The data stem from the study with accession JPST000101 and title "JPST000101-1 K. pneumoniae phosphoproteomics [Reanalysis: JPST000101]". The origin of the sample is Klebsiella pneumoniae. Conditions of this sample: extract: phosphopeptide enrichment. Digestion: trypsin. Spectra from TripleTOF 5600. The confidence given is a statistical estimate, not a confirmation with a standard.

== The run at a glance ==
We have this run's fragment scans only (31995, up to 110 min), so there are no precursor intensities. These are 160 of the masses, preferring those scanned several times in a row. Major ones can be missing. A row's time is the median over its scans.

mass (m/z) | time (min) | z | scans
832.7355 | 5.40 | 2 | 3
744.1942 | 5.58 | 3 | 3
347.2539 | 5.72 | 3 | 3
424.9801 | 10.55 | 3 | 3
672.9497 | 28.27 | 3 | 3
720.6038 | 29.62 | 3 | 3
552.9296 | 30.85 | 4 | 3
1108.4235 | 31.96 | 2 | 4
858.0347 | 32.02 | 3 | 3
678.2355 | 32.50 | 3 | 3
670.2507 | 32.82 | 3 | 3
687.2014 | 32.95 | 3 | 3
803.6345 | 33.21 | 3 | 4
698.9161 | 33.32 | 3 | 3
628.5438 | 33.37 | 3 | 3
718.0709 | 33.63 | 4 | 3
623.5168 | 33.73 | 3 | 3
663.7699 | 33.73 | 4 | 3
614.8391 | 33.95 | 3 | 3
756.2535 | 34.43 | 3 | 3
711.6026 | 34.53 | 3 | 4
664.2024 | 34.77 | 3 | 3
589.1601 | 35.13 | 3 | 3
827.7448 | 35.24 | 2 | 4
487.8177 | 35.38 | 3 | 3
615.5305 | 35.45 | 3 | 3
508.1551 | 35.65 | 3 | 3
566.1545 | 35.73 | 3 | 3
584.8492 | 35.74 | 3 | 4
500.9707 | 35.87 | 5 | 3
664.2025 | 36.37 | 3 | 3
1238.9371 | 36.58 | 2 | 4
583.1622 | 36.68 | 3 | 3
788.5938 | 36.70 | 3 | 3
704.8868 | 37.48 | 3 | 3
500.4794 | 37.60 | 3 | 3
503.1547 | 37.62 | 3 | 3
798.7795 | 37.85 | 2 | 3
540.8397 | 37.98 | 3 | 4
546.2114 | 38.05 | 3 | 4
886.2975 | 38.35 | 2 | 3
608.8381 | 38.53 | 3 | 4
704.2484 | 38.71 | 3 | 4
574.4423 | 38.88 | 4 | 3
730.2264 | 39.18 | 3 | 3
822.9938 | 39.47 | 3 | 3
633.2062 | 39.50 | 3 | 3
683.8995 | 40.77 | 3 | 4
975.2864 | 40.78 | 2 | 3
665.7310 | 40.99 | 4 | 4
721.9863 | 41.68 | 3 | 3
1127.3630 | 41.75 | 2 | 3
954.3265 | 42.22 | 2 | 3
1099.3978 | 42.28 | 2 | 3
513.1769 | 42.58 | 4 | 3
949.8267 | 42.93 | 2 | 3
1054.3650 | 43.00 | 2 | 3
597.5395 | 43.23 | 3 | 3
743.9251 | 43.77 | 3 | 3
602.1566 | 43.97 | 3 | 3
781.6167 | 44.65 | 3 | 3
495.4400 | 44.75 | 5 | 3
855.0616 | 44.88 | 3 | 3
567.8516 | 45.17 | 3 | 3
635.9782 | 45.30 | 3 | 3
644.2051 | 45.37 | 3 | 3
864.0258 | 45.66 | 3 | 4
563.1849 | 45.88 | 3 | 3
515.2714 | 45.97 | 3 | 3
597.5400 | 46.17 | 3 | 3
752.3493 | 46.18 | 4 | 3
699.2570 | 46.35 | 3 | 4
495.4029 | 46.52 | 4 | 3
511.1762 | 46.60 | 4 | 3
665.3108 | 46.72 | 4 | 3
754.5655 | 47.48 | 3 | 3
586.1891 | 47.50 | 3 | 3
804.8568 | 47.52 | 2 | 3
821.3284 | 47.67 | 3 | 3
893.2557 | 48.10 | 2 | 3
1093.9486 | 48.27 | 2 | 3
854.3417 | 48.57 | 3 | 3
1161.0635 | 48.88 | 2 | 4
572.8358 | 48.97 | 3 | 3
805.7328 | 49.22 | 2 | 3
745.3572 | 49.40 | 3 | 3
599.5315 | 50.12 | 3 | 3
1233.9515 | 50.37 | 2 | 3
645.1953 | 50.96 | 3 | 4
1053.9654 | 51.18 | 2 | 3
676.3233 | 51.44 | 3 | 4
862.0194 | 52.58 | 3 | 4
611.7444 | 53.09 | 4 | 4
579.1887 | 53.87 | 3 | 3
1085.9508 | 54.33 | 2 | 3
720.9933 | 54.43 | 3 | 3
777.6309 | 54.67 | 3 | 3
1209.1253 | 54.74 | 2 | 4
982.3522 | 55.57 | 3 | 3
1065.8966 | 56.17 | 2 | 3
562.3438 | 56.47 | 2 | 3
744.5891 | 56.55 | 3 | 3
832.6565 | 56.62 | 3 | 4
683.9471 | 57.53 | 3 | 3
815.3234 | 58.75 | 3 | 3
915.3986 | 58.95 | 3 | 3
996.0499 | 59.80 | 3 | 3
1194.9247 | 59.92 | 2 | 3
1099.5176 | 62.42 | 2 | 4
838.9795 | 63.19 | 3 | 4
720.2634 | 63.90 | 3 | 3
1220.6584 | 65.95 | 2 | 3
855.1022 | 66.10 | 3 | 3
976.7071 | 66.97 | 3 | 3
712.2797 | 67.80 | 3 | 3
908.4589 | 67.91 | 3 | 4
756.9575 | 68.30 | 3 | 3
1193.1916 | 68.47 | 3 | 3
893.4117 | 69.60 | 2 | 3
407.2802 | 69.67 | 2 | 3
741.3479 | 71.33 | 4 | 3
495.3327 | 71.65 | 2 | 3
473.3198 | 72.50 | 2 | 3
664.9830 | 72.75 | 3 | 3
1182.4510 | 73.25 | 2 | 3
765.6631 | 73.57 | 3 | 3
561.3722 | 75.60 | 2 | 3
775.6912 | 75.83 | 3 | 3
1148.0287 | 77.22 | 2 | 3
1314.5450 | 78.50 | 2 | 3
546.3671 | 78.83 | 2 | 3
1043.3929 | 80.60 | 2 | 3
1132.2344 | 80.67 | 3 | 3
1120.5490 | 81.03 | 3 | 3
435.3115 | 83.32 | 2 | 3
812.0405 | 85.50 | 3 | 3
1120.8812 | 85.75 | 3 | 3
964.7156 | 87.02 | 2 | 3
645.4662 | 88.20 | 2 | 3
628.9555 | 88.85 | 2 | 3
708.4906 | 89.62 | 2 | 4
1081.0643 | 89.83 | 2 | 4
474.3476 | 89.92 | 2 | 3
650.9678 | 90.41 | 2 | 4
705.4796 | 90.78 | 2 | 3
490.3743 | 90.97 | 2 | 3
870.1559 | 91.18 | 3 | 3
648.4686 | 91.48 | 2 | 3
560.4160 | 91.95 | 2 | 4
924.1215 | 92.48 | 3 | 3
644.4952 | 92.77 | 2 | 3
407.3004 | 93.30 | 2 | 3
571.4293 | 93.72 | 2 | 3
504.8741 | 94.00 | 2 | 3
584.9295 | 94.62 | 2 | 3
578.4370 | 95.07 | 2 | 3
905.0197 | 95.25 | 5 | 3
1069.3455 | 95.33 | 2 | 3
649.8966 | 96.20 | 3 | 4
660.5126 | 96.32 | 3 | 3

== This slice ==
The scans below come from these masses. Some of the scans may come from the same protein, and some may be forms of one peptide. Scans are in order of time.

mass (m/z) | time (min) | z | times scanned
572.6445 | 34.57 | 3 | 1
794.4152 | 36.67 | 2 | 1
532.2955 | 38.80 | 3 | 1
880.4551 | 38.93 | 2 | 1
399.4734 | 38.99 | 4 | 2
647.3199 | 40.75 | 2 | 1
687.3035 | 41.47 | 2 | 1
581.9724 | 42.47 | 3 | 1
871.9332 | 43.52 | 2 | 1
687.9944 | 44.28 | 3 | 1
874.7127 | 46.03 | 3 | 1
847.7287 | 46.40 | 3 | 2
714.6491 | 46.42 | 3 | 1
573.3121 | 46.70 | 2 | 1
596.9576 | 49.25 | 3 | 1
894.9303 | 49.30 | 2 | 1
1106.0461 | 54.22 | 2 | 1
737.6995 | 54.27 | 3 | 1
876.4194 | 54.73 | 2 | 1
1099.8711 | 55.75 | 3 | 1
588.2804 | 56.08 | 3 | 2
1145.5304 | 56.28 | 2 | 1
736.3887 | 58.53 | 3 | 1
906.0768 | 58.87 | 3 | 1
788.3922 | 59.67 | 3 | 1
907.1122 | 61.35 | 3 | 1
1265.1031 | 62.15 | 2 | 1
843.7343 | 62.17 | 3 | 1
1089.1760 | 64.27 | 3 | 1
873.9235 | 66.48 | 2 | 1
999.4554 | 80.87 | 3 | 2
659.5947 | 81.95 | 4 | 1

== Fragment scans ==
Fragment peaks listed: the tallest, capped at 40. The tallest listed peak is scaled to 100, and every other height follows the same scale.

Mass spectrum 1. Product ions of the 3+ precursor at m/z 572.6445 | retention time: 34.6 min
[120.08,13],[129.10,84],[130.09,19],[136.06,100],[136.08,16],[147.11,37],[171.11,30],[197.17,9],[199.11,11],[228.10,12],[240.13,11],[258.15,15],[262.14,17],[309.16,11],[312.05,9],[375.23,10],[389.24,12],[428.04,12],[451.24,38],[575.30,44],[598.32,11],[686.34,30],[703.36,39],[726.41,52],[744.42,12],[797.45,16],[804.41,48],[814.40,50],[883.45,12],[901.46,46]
Annotation: {"y1 +K": 147.11, "y3 +LE": 389.24, "y5 +GE": 575.30, "y6 +Q": 703.36, "y7 +T": 804.41, "y8 +P": 901.46, "y8^2": 451.24, "y1-H2O": 129.10, "y1-NH3": 130.09, "y2-H2O": 258.15, "y6-NH3": 686.34, "y8-H2O": 883.45, "b8-H2O": 726.41, "b9-H2O": 797.45, "internal IG": 171.11, "internal PT": 199.11}
Proposed sequence: KIGSISGTAPTQGELEK - 0.90

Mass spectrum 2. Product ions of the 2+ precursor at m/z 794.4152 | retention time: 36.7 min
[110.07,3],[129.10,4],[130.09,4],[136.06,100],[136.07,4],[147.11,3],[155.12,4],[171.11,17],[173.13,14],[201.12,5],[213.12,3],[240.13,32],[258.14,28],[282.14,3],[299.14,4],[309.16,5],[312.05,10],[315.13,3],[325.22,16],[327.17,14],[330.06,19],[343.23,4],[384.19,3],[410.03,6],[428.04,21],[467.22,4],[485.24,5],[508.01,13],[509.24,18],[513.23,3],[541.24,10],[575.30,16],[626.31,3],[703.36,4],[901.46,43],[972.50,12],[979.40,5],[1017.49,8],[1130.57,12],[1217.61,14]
Compared with scan 1, this peptide measures about 128.10 Da lighter. Shared peaks include that scan's y1, y5, y6 and y8.
Annotation: {"y1 +K": 147.11, "y5": 575.30, "y6 +Q": 703.36, "y8 +PT": 901.46, "y9 +A": 972.50, "y11 +GT": 1130.57, "b2 +IG": 171.11, "b3 +S": 258.14, "y1-H2O": 129.10, "y1-NH3": 130.09, "b3-H2O": 240.13, "internal PTQ-H2O": 309.16, "internal QGE": 315.13, "internal PTQ": 327.17, "internal PTQG": 384.19, "internal PTQGE": 513.23, "internal PTQGEL": 626.31}
Proposed sequence: IGSISGTAPTQGELEK - 0.99

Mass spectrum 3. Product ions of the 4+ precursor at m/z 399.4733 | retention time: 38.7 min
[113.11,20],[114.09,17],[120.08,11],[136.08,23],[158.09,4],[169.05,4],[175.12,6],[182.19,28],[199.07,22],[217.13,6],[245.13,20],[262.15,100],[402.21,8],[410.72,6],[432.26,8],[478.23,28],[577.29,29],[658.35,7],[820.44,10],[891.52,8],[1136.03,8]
Annotation: {"y1 +R": 175.12, "y2 +S": 262.15, "y4 +TD": 478.23, "y5 +V": 577.29, "b6": 820.44, "b6^2": 410.72, "y1-NH3": 158.09, "y2-NH3": 245.13, "y6-H2O": 658.35, "b6-NH3^2": 402.21, "immonium F": 120.08, "immonium Y": 136.08}
Proposed sequence: KRPFYQVVVTDSR - 0.90

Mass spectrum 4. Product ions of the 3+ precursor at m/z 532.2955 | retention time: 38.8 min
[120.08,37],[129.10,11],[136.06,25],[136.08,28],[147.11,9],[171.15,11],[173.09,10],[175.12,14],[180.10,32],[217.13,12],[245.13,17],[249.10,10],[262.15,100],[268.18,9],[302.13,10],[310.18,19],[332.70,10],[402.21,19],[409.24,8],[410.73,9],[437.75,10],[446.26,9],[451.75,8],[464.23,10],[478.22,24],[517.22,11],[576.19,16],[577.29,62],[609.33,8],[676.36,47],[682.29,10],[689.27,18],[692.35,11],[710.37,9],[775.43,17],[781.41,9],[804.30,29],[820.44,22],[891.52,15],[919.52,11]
Same neutral mass as scan 3, at another charge and at about the same time. Shared peaks include scan 3's b6, b6^2, y1, y2, y4 and y5.
Annotation: {"y1 +R": 175.12, "y2 +S": 262.15, "y4 +TD": 478.22, "y5 +V": 577.29, "y6 +V": 676.36, "y7 +V": 775.43, "b6": 820.44, "b6^2": 410.73, "b7 +V": 919.52, "y2-NH3": 245.13, "b2-NH3": 268.18, "b6-NH3^2": 402.21, "b7-NH3^2": 451.75, "a7": 891.52, "immonium F": 120.08, "immonium Y": 136.08}
Proposed sequence: KRPFYQVVVTDSR - 0.99
Probably co-isolated: EHGPNFEATAEVYK/3 at m/z 531.25, with y1 147.11, y2 310.18, y3 409.24, y5 609.33, b6 682.29, y6 710.37

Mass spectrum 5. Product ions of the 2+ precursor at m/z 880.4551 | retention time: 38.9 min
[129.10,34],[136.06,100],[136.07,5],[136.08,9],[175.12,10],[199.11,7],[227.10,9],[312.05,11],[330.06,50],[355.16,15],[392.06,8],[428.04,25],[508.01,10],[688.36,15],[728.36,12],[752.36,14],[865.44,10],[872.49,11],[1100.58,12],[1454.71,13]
Annotation: {"y1 +R": 175.12, "y6": 752.36, "y7 +L": 865.44, "y6-CH4SO": 688.36, "y8-CH4SO": 872.49, "y10-CH4SO": 1100.58, "y13-CH4SO": 1454.71}
Proposed sequence: KIPEQNNALSM[+15.9949]ELTR - 0.60

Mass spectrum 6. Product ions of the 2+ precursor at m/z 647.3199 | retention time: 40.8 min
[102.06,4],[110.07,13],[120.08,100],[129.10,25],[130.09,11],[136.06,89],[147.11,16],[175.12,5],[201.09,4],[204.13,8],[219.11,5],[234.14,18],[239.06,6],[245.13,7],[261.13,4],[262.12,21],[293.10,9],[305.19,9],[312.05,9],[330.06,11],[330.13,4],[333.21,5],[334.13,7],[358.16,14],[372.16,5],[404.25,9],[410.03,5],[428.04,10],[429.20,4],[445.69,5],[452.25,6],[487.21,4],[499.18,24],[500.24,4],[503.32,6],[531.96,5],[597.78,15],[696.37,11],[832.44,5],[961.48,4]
Annotation: {"y1 +K": 147.11, "y2 +S": 234.14, "y3 +V": 333.21, "y4 +A": 404.25, "y5 +V": 503.32, "y8 +DDV": 832.44, "y9 +E": 961.48, "b3 +GGF": 262.12, "y1-H2O": 129.10, "y1-NH3": 130.09, "internal DDV": 330.13, "internal DDVV": 429.20, "immonium E": 102.06, "immonium F": 120.08}
Proposed sequence: GGFAEDDVVAVSK - 0.99

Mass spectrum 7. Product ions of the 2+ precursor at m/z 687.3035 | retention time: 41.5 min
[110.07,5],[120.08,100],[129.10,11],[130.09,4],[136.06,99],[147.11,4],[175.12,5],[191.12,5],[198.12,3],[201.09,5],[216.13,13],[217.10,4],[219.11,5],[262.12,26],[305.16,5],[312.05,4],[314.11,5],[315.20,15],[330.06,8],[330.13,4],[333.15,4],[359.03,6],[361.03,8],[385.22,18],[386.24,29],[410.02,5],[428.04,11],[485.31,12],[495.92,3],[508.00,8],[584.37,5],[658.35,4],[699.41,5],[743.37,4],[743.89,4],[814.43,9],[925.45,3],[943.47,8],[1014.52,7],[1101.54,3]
Against scan 6, this peptide measures about 79.97 Da heavier. Recurring here: scan 6's b3 and y1. Shifted by that mass: scan 6's y2 to 314.11.
Annotation: {"y1 +K": 147.11, "y2 +S[+79.9663]": 314.11, "b3 +GGF": 262.12, "b4 +A": 333.15, "y1-H2O": 129.10, "y1-NH3": 130.09, "y2-H3PO4": 216.13, "y3-H3PO4": 315.20, "y4-H3PO4": 386.24, "y5-H3PO4": 485.31, "y6-H3PO4": 584.37, "y7-H3PO4": 699.41, "y8-H3PO4": 814.43, "y9-H3PO4": 943.47, "y10-H3PO4": 1014.52, "a4": 305.16, "internal FA-CO": 191.12, "internal AE": 201.09, "internal FA": 219.11, "internal DDV": 330.13, "immonium F": 120.08}
Proposed sequence: GGFAEDDVVAVS[+79.9663]K - 0.99

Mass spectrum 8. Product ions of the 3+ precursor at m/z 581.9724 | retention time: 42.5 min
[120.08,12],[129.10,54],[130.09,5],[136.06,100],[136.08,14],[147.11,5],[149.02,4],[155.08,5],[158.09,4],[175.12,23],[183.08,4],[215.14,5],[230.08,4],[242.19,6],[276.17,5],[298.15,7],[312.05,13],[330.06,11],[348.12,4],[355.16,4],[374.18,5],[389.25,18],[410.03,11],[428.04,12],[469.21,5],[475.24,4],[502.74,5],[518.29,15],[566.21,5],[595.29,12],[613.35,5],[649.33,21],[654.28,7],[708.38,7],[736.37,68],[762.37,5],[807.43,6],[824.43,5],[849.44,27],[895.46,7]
Annotation: {"y1 +R": 175.12, "y2 +T": 276.17, "y3 +L": 389.25, "y4 +E": 518.29, "y5 +M": 649.33, "y6 +S": 736.37, "y7 +L": 849.44, "b2 +KI": 242.19, "b7": 824.43, "b8 +A": 895.46, "y1-NH3": 158.09, "internal SME": 348.12, "internal PEQ": 355.16, "internal MEL": 374.18, "internal PEQN": 469.21, "internal PEQNNA": 654.28}
Proposed sequence: KIPEQNNALSMELTR - 0.99

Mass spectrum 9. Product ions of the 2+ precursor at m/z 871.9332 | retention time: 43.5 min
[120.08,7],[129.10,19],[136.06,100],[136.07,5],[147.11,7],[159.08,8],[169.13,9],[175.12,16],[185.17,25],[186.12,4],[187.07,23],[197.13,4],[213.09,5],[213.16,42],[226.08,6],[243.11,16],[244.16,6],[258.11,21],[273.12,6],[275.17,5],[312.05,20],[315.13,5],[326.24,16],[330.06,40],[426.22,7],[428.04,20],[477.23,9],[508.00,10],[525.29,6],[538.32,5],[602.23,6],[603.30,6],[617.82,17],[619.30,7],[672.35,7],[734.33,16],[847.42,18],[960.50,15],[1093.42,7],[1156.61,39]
Annotation: {"y1 +K": 147.11, "y3 +AG": 275.17, "y5 +SD": 477.23, "y7 +AA": 619.30, "y8 +D": 734.33, "y9 +L": 847.42, "y10 +I": 960.50, "y12 +PV": 1156.61, "b2 +AS": 159.08, "b3 +N": 273.12, "y1-H2O": 129.10, "y2-H2O": 186.12, "internal DAA": 258.11, "internal QGE": 315.13, "internal VIL": 326.24, "internal PVILD": 538.32}
Proposed sequence: ASNQGEPVILDAASDAGK - 0.99

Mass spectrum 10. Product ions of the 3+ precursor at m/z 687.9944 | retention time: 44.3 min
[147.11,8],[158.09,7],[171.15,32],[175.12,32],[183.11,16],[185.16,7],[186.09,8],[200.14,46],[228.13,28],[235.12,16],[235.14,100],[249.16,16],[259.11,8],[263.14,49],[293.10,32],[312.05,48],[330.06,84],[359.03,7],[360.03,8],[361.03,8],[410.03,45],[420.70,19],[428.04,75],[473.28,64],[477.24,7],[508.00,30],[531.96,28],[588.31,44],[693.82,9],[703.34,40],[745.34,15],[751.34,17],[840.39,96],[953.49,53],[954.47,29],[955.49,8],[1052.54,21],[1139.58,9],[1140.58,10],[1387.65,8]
Annotation: {"y1 +R": 175.12, "y4 +ALN": 473.28, "y5 +D": 588.31, "y6 +D": 703.34, "y7 +H": 840.39, "y7^2": 420.70, "y8 +I": 953.49, "y8^2": 477.24, "y9 +V": 1052.54, "y10 +S": 1139.58, "y12^2 +SC[+57.0215]": 693.82, "y13^2 +D": 751.34, "b2 +VY": 263.14, "y1-NH3": 158.09, "b7-H2O": 745.34, "a2": 235.14, "internal NA": 186.09, "internal LN-CO": 200.14, "internal LN": 228.13}
Proposed sequence: VYLNADSC[+57.0215]SVIHDDALNR - 0.99

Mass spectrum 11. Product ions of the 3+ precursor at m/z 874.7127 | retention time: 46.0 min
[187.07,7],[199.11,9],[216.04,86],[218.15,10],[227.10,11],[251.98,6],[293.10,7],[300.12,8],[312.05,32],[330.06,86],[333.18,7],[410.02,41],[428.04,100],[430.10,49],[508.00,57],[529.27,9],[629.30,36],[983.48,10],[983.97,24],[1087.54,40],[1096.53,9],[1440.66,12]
Annotation: {"y2 +AK": 218.15, "y3 +D": 333.18, "y10": 1087.54, "y13 +SEH": 1440.66, "y18^2": 983.48, "y20^2 +PE": 1096.53, "b2 +AD": 187.07, "b3 +Y[+79.9663]": 430.10, "internal PDS": 300.12, "immonium Y(ph)": 216.04, "y18^2 isotope": 983.97}
Proposed sequence: ADY[+79.9663]PEPDSLISEHPTEQEAVDAK with an M+1 precursor - 0.90

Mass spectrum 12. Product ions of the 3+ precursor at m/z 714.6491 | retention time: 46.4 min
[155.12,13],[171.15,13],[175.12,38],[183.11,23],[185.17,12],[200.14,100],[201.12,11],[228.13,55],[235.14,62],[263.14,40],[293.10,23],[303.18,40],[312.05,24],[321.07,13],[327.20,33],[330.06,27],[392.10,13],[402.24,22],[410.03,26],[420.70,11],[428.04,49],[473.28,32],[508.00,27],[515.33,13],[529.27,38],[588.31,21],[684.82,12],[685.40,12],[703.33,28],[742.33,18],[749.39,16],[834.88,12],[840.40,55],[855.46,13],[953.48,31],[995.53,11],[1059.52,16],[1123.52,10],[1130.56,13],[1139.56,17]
Compared with scan 10, this peptide measures about 79.96 Da heavier. Recurring here: that scan's y1, y4, y5, y6, y7, y7^2, y8 and y10.
Annotation: {"y1 +R": 175.12, "y3 +LN": 402.24, "y4 +A": 473.28, "y5 +D": 588.31, "y6 +D": 703.33, "y7 +H": 840.40, "y7^2": 420.70, "y8 +I": 953.48, "y10 +SV": 1139.56, "b2 +VY": 263.14, "y12-H3PO4^2": 684.82, "y13-H3PO4^2": 742.33, "y15-H3PO4^2": 834.88, "a2": 235.14}
Proposed sequence: VYLNADS[+79.9663]C[+57.0215]SVIHDDALNR - 0.70; else VYLNADSC[+57.0215]S[+79.9663]VIHDDALNR - 0.25
The fragments leave the site open.

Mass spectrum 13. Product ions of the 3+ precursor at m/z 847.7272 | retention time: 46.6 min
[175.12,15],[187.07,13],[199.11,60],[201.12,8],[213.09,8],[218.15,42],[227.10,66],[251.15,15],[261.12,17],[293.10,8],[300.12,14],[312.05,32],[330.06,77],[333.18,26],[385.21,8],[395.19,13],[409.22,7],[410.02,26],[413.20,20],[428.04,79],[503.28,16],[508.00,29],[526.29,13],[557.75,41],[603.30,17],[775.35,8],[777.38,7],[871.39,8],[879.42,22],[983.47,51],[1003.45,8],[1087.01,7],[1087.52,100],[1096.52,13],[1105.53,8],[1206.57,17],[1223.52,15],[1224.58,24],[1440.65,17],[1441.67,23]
Annotation: {"y2 +AK": 218.15, "y3 +D": 333.18, "y5 +AV": 503.28, "y10": 1087.52, "y11 +H": 1224.58, "y13 +SE": 1440.65, "y14^2 +I": 777.38, "y18^2": 983.47, "y20^2 +PE": 1096.52, "b2 +AD": 187.07, "y2-NH3": 201.12, "y11-H2O": 1206.57, "internal PDS": 300.12, "internal PDSL": 413.20, "internal PDSLI": 526.29}
Proposed sequence: ADYPEPDSLISEHPTEQEAVDAK - 0.90

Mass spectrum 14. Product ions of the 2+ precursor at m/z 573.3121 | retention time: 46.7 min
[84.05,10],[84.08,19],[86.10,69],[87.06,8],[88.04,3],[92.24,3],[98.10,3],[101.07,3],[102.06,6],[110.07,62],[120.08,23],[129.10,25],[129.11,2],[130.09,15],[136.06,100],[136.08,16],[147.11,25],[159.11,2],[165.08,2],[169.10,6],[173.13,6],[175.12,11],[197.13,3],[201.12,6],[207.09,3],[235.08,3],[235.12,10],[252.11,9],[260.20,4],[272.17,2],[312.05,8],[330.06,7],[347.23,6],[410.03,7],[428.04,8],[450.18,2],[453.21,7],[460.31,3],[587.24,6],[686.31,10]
Annotation: {"y1 +K": 147.11, "y2 +I": 260.20, "y3 +S": 347.23, "y4 +I": 460.31, "b2 +HN": 252.11, "b5 +GMF": 587.24, "b6 +V": 686.31, "y1-H2O": 129.10, "y1-NH3": 130.09, "b2-NH3": 235.08, "internal IS-CO": 173.13, "internal IS": 201.12, "immonium K-NH3": 84.08, "immonium L/I": 86.10, "immonium N": 87.06, "immonium H": 110.07, "immonium F": 120.08}
Proposed sequence: HNGMFVISIK - 0.99

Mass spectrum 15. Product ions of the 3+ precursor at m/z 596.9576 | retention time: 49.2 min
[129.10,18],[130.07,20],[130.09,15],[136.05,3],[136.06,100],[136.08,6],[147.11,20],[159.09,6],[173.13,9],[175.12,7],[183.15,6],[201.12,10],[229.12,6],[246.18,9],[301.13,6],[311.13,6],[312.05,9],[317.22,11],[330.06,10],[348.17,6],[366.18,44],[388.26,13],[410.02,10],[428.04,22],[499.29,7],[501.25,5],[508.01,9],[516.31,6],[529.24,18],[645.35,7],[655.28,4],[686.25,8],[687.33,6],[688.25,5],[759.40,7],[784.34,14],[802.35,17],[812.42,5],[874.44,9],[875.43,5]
Annotation: {"y1 +K": 147.11, "y2 +V": 246.18, "y3 +A": 317.22, "y4 +A": 388.26, "y5 +Q": 516.31, "y6 +E": 645.35, "y7 +N": 759.40, "b2 +DL": 229.12, "b3 +H": 366.18, "b4 +Y": 529.24, "b6 +WS": 802.35, "y1-H2O": 129.10, "y1-NH3": 130.09, "y5-NH3": 499.29, "b3-H2O": 348.17, "b6-H2O": 784.34, "a2": 201.12, "a4": 501.25, "internal HY": 301.13, "immonium Y": 136.08, "immonium W": 159.09}
Proposed sequence: DLHYWSLDNEQAAVK - 0.99

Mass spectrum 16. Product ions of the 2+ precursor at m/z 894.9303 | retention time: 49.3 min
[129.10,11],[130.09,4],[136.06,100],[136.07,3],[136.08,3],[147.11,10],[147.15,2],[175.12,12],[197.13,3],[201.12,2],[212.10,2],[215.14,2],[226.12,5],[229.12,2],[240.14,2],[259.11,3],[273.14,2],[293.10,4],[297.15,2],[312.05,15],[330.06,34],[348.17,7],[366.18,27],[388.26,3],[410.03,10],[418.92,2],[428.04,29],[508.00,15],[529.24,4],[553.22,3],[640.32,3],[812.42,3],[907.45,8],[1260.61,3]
The same neutral mass as scan 15, at another charge and at about the same time. Recurring here: scan 15's b2, b3, b4, y1 and y4.
Annotation: {"y1 +K": 147.11, "y4 +AAV": 388.26, "y11": 1260.61, "b2 +DL": 229.12, "b3 +H": 366.18, "b4 +Y": 529.24, "y1-H2O": 129.10, "y1-NH3": 130.09, "b3-H2O": 348.17, "a2": 201.12, "immonium Y": 136.08}
Proposed sequence: DLHYWSLDNEQAAVK - 0.90

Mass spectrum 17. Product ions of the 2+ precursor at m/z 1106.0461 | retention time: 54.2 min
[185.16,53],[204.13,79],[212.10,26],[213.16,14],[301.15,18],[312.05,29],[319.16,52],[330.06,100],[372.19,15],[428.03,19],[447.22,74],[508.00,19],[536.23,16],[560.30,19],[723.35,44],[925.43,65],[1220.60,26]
Annotation: {"y2 +GK": 204.13, "y3 +N[+0.9840]": 319.16, "y5 +GA": 447.22, "y6 +L": 560.30, "y9 +SDY": 925.43, "b2 +VI": 213.16, "y3-H2O": 301.15, "y4-H2O": 372.19, "a2": 185.16}
Proposed sequence: VIGTATSESGAQAISDYLGAN[+0.9840]GK - 0.90

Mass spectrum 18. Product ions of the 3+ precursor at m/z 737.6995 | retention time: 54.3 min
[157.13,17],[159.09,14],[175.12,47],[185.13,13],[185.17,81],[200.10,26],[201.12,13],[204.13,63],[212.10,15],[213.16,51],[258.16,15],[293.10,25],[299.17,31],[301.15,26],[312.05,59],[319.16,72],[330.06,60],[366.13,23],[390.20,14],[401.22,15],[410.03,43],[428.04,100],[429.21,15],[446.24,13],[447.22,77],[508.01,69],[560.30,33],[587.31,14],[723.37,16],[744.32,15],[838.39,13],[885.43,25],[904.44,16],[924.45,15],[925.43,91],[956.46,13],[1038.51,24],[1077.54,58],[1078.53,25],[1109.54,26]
Same neutral mass as scan 17, at another charge and at about the same time. Recurring here: scan 17's b2, y2, y3, y5, y6 and y9.
Annotation: {"y2 +GK": 204.13, "y3 +N[+0.9840]": 319.16, "y4 +A": 390.20, "y5 +G": 447.22, "y6 +L": 560.30, "y7 +Y": 723.37, "y8 +D": 838.39, "y9 +S": 925.43, "y10 +I": 1038.51, "y11 +A": 1109.54, "y18^2": 885.43, "b2 +VI": 213.16, "y3-H2O": 301.15, "b11-H2O": 956.46, "a2": 185.17, "internal AI-CO": 157.13, "internal AI": 185.13, "internal AQ": 200.10, "internal IS": 201.12, "internal SDY": 366.13}
Proposed sequence: VIGTATSESGAQAISDYLGAN[+0.9840]GK - 0.99

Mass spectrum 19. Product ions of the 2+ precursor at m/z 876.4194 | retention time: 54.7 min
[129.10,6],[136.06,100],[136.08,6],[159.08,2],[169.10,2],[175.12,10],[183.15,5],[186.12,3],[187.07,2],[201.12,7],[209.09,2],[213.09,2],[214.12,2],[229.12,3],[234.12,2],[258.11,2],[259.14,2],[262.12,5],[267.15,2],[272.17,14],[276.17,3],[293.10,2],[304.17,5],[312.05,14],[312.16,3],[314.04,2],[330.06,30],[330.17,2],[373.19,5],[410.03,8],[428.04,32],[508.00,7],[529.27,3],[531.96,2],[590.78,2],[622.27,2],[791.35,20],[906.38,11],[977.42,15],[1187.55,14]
Annotation: {"y1 +R": 175.12, "y2 +T": 276.17, "y7": 791.35, "y8 +N[+0.9840]": 906.38, "y9 +A": 977.42, "y11 +PI": 1187.55, "b3 +VGF": 304.17, "y2-NH3": 259.14, "a2": 129.10, "internal GAE": 258.11}
Proposed sequence: VGFFNPIAN[+0.9840]GAEEETR - 0.90

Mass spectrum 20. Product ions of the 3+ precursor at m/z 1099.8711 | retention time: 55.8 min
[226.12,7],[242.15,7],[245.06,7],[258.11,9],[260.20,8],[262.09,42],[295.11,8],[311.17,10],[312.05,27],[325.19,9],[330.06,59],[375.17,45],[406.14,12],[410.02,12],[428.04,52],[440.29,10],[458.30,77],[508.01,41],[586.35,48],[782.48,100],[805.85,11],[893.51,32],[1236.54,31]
Annotation: none
Proposed sequence: no confident match

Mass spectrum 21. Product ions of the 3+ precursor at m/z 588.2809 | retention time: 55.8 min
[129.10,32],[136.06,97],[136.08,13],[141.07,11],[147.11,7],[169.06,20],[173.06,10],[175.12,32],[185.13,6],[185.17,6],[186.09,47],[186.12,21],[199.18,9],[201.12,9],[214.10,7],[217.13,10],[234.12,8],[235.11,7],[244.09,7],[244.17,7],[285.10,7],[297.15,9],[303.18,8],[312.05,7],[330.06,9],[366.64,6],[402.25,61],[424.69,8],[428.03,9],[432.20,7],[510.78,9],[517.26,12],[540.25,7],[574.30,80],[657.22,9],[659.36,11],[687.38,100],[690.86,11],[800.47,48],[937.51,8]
Annotation: {"y1 +R": 175.12, "y3 +AG": 303.18, "y4 +V": 402.25, "y6 +GD": 574.30, "y7 +I": 687.38, "y8 +I": 800.47, "y9 +H": 937.51, "b2 +AN": 186.09, "y13-H3PO4^2": 690.86, "b2-NH3": 169.06, "internal GD": 173.06, "internal M[+15.9949]H": 285.10}
Proposed sequence: ANVS[+79.9663]QVM[+15.9949]HIIGDVAGR - 0.99

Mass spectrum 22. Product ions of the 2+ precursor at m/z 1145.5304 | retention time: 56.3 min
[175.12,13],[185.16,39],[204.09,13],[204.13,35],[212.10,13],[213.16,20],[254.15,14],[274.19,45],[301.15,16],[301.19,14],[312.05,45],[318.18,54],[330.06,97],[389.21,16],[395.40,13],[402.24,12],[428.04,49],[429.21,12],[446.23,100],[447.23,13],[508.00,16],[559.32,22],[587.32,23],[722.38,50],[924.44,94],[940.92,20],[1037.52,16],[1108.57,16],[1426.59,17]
Annotation: {"y2 +GK": 204.13, "y3 +N": 318.18, "y4 +A": 389.21, "y5 +G": 446.23, "y6 +L": 559.32, "y7 +Y": 722.38, "y9 +SD": 924.44, "y10 +I": 1037.52, "y11 +A": 1108.57, "b2 +VI": 213.16, "y3-NH3": 301.15, "y5-NH3": 429.21, "a2": 185.16}
Proposed sequence: VIGTATSES[+79.9663]GAQAISDYLGANGK - 0.45; else VIGTATS[+79.9663]ESGAQAISDYLGANGK - 0.20; else VIGTAT[+79.9663]SESGAQAISDYLGANGK - 0.10; else VIGT[+79.9663]ATSESGAQAISDYLGANGK - 0.10
The fragments leave the site open.

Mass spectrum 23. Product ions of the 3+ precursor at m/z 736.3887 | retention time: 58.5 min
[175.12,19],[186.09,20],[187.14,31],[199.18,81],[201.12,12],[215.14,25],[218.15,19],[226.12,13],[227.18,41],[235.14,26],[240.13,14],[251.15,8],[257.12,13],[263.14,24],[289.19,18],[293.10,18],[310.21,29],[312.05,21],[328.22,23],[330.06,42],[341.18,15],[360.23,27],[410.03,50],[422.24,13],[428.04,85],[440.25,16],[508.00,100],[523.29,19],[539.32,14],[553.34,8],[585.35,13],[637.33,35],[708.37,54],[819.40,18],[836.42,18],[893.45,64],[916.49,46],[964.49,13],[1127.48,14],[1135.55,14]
Annotation: {"y2 +AK": 218.15, "y3 +A": 289.19, "y4 +A": 360.23, "y5 +Y": 523.29, "y6 +N": 637.33, "y7 +A": 708.37, "y8 +Q": 836.42, "y9 +G": 893.45, "y10 +A": 964.49, "y12 +GN": 1135.55, "b2 +II": 227.18, "b3 +T": 328.22, "b6 +IGS": 585.35, "y2-NH3": 201.12, "y8-NH3": 819.40, "b3-H2O": 310.21, "a2": 199.18, "internal NA": 186.09, "internal IT-CO": 187.14, "internal IT": 215.14, "internal AGQ": 257.12}
Proposed sequence: IITIGSVVGTMGNAGQANYAAAK - 0.99

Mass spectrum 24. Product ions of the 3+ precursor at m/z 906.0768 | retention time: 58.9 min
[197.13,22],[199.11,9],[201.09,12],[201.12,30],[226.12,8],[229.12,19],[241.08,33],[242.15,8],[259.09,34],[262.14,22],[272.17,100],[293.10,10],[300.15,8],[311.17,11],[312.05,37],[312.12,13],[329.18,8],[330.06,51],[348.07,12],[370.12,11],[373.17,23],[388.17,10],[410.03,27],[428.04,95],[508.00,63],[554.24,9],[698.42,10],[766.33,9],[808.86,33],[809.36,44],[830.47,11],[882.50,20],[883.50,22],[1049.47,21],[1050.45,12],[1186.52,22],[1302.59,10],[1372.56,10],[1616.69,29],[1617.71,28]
Annotation: {"y2 +DK": 262.14, "y4 +YE": 554.24, "y8": 1049.47, "y9 +H": 1186.52, "y11 +AD": 1372.56, "y13 +PF": 1616.69, "y13^2": 808.86, "b2 +EA": 201.09, "y3-H2O": 373.17, "b3-H2O": 312.12, "internal GIA": 242.15, "internal ELG": 300.15, "y13^2 isotope": 809.36}
Proposed sequence: EAEEELGIAGVPFADHGQFYYEDK with an M+2 precursor - 0.90

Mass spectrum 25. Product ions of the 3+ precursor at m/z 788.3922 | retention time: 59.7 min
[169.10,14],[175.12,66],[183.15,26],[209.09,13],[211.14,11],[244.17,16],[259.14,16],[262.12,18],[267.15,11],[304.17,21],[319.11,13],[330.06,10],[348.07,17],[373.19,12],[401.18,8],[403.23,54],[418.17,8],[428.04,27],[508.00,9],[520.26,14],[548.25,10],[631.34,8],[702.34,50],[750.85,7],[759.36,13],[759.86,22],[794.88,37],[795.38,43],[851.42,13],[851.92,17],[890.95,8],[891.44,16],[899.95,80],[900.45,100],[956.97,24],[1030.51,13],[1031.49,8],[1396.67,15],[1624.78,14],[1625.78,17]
Annotation: {"y1 +R": 175.12, "y3 +LD": 403.23, "y5 +LD": 631.34, "y12^2": 702.34, "y13^2 +N": 759.36, "y14^2 +A": 794.88, "y15^2 +I": 851.42, "y16^2 +P": 899.95, "y17^2 +N": 956.97, "y18^2 +F": 1030.51, "b3 +VGF": 304.17, "y13-NH3^2": 750.85, "y16-H2O^2": 890.95, "y16-NH3^2": 891.44, "b5-NH3": 548.25, "internal PI-CO": 183.15, "internal PI": 211.14, "internal FN": 262.12, "y13^2 isotope": 759.86, "y14^2 isotope": 795.38, "y15^2 isotope": 851.92, "y16^2 isotope": 900.45}
Proposed sequence: VGFFNPIANGAEEETRLDLDR - 0.99

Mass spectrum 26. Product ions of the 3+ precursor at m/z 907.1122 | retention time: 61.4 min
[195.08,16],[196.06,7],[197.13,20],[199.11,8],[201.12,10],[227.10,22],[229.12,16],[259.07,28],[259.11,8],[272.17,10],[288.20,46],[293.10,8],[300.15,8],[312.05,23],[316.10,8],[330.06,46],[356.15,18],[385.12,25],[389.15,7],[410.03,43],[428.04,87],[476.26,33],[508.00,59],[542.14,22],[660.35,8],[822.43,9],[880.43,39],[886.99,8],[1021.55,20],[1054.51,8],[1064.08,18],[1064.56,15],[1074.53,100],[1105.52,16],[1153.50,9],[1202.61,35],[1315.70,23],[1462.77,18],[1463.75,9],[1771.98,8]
Annotation: {"y2 +LR": 288.20, "y9": 1074.53, "y10 +K": 1202.61, "y11 +I": 1315.70, "y12 +F": 1462.77, "y15 +PVL": 1771.98, "b2-H2O": 259.07, "b3-H2O": 316.10, "internal PEE": 356.15, "internal LC[+57.0215]D": 389.15}
Proposed sequence: EM[+15.9949]GSATPEEPVLFIKPETALC[+57.0215]DLR - 0.90

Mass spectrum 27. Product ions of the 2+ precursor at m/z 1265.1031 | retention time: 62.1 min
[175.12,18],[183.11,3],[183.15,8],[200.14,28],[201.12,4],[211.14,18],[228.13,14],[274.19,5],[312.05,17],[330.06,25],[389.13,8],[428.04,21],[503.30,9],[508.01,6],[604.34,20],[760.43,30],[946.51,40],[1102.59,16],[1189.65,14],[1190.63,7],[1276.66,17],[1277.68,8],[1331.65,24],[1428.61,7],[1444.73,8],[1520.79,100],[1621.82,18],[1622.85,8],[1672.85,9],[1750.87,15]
Annotation: {"y1 +R": 175.12, "y2 +V": 274.19, "y5 +GTA": 503.30, "y6 +T": 604.34, "y8 +GV": 760.43, "y9 +W": 946.51, "y11 +GV": 1102.59, "y12 +S": 1189.65, "y13 +S": 1276.66, "y15 +PF": 1520.79, "y16 +T": 1621.82, "y17 +E": 1750.87, "b2 +NI": 228.13, "a2": 200.14, "internal IS-H2O": 183.11, "internal IS": 201.12, "internal SEGD": 389.13}
Proposed sequence: NISEGDYETPFSSGVWGVTGTAVR - 0.99

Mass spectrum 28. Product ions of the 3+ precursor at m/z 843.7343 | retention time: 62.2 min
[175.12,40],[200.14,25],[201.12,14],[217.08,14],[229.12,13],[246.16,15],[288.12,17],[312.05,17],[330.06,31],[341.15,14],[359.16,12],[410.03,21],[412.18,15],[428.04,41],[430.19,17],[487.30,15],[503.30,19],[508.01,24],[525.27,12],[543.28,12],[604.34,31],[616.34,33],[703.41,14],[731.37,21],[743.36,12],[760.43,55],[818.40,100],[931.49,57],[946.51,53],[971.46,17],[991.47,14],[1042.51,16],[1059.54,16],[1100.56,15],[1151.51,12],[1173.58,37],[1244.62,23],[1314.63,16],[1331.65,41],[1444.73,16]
Same neutral mass as scan 27, at another charge and at about the same time. Shared peaks include scan 27's y1, y5, y6, y8 and y9.
Annotation: {"y1 +R": 175.12, "y5": 503.30, "y6 +T": 604.34, "y7 +V": 703.41, "y8 +G": 760.43, "y9 +W": 946.51, "a2": 200.14}
Proposed sequence: NISEGDYETPFSSGVWGVTGTAVR - 0.90

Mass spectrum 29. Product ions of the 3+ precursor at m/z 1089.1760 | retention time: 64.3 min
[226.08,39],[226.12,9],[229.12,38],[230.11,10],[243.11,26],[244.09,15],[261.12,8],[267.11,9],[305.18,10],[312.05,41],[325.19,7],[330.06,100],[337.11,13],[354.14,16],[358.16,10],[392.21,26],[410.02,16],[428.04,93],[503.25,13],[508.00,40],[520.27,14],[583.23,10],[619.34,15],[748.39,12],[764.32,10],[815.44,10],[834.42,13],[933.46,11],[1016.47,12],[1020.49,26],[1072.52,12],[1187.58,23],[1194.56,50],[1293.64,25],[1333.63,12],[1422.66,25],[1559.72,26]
Annotation: none
Proposed sequence: no peptide assigned

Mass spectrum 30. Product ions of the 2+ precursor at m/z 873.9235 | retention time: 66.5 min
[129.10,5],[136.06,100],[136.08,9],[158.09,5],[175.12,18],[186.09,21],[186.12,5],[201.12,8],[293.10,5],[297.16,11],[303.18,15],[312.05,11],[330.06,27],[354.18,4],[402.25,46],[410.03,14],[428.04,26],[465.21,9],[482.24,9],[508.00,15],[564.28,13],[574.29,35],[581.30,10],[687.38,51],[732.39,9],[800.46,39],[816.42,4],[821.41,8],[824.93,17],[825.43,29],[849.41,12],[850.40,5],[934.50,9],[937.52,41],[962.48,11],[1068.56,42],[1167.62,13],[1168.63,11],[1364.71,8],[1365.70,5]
Relative to scan 21, the neutral mass is about 15.99 Da lighter. Recurring here: scan 21's b2, y1, y3, y4, y6, y7, y8 and y9.
Annotation: {"y1 +R": 175.12, "y3 +AG": 303.18, "y4 +V": 402.25, "y6 +GD": 574.29, "y7 +I": 687.38, "y8 +I": 800.46, "y9 +H": 937.52, "y10 +M": 1068.56, "b2 +AN": 186.09, "y13-H3PO4": 1364.71, "y14-H3PO4^2": 732.39, "b4-H3PO4": 354.18, "b5-H3PO4": 482.24, "b6-H3PO4": 581.30, "b8-H3PO4": 849.41, "b9-H3PO4": 962.48, "a2": 158.09, "precursor-H3PO4^2": 824.93, "precursor-H3PO4^2 isotope": 825.43}
Proposed sequence: ANVS[+79.9663]QVMHIIGDVAGR - 0.99

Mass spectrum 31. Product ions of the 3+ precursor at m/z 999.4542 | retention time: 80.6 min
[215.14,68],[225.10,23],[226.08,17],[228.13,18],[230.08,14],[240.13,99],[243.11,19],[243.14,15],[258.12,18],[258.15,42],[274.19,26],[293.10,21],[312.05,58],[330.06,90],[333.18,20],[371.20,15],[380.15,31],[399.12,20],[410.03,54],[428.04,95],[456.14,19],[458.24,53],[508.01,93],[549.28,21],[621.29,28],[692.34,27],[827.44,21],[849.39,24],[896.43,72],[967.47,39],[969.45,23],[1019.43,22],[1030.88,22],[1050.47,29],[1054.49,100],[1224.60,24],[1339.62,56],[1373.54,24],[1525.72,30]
Annotation: none
Proposed sequence: none found

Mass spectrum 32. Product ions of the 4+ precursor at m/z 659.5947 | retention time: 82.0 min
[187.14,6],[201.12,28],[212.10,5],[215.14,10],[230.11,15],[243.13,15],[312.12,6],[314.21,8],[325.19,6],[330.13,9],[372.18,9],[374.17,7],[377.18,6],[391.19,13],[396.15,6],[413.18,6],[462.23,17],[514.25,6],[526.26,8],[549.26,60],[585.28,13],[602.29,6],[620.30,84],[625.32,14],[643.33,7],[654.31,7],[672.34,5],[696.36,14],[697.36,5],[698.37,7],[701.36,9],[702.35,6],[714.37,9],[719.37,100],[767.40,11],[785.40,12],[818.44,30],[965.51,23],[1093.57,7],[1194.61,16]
Annotation: {"y3 +SER": 391.19, "y4 +A": 462.23, "y5 +S": 549.26, "y6 +A": 620.30, "y7 +V": 719.37, "y8 +V": 818.44, "y9 +F": 965.51, "y10 +Q": 1093.57, "y11 +T": 1194.61, "b2 +SI": 201.12, "b3 +I": 314.21, "b6 +EEA": 643.33, "b7 +A": 714.37, "b8 +A": 785.40, "y3-NH3": 374.17, "y6-H2O": 602.29, "y7-H2O": 701.36, "b6-H2O": 625.32, "b7-H2O": 696.36, "b8-H2O": 767.40, "internal TI-CO": 187.14, "internal QT-H2O": 212.10, "internal TI": 215.14, "internal QT": 230.11, "internal IE": 243.13, "internal EEA-H2O": 312.12, "internal EEA": 330.13, "internal IEE": 372.18, "internal TQF": 377.18}
Proposed sequence: SIIEEAAAISNQTITQFVVASASER - 0.99

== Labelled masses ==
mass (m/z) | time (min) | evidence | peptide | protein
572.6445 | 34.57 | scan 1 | KIGSISGTAPTQGELEK | DUF1471 domain-containing protein (A0A332K0C0)
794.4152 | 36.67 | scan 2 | IGSISGTAPTQGELEK | DUF1471 domain-containing protein (A0A332K0C0)
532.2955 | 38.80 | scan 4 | KRPFYQVVVTDSR | rpsP
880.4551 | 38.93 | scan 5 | KIPEQNNALSM[+15.9949]ELTR (uncertain) | DUF1471 domain-containing protein (A0A332K0C0), if the peptide is right
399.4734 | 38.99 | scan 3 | KRPFYQVVVTDSR | rpsP
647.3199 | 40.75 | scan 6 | GGFAEDDVVAVSK | grcA
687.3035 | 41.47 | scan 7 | GGFAEDDVVAVS[+79.9663]K | grcA
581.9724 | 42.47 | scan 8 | KIPEQNNALSMELTR | DUF1471 domain-containing protein (A0A332K0C0)
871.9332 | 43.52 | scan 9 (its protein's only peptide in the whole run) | ASNQGEPVILDAASDAGK | minE (rests on one peptide)
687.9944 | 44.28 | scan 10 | VYLNADSC[+57.0215]SVIHDDALNR | Putative glucose-6-phosphate 1-epimerase (A0A6G4M7A5)
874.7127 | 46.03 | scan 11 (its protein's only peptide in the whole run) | ADY[+79.9663]PEPDSLISEHPTEQEAVDAK with an M+1 precursor | yaiA (rests on one peptide)
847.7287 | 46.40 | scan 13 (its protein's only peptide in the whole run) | ADYPEPDSLISEHPTEQEAVDAK | yaiA (rests on one peptide)
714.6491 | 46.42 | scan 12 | VYLNADS[+79.9663]C[+57.0215]SVIHDDALNR (site uncertain) | Putative glucose-6-phosphate 1-epimerase (A0A6G4M7A5)
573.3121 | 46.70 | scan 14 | HNGMFVISIK | DUF1471 domain-containing protein (A0A332K0C0)
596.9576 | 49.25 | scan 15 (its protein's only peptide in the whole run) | DLHYWSLDNEQAAVK | fdhE (rests on one peptide)
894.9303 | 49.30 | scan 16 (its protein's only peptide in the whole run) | DLHYWSLDNEQAAVK | fdhE (rests on one peptide)
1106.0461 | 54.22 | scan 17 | VIGTATSESGAQAISDYLGAN[+0.9840]GK | fabG
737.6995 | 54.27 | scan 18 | VIGTATSESGAQAISDYLGAN[+0.9840]GK | fabG
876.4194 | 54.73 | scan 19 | VGFFNPIAN[+0.9840]GAEEETR | rpsP
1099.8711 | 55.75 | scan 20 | no label | -
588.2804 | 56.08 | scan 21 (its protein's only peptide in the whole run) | ANVS[+79.9663]QVM[+15.9949]HIIGDVAGR | prsA (rests on one peptide)
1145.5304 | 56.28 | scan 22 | VIGTATSES[+79.9663]GAQAISDYLGANGK (site uncertain) | fabG
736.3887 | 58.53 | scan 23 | IITIGSVVGTMGNAGQANYAAAK | fabG
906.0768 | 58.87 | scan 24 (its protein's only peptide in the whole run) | EAEEELGIAGVPFADHGQFYYEDK with an M+2 precursor | yfcD (rests on one peptide)
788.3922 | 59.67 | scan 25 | VGFFNPIANGAEEETRLDLDR | rpsP
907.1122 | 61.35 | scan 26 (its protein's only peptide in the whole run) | EM[+15.9949]GSATPEEPVLFIKPETALC[+57.0215]DLR | Fumarylacetoacetate hydrolase family protein (A0AAW9UVD3) (rests on one peptide)
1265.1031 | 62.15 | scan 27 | NISEGDYETPFSSGVWGVTGTAVR | DUF1471 domain-containing protein (A0A332K0C0)
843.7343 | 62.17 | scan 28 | NISEGDYETPFSSGVWGVTGTAVR | DUF1471 domain-containing protein (A0A332K0C0)
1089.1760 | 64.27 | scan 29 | no label | -
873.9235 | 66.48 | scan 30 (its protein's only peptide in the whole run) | ANVS[+79.9663]QVMHIIGDVAGR | prsA (rests on one peptide)
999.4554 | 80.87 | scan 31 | no label | -
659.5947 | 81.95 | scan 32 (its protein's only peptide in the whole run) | SIIEEAAAISNQTITQFVVASASER | DUF1778 domain-containing protein (A0A5C2LK04) (rests on one peptide)

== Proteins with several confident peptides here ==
- Scans 1, 2, 8, 14, 27 and 28: 5 peptides of DUF1471 domain-containing protein (DW286_20600, A0A332K0C0). These scans cover residues 166-199, 228-242 and 257-273 of its 306 residues. Scan 5 may belong here too.
- Scans 3, 4, 19 and 25: 3 peptides of Small ribosomal subunit protein bS16 (rpsP, A6TCL7). These scans cover residues 13-25 and 36-56 of its 82 residues.
- Scans 17, 18, 22 and 23: 2 peptides of 3-oxoacyl-[acyl-carrier-protein] reductase (fabG, A6T7F3). These scans cover residues 32-54 and 133-155 of its 244 residues.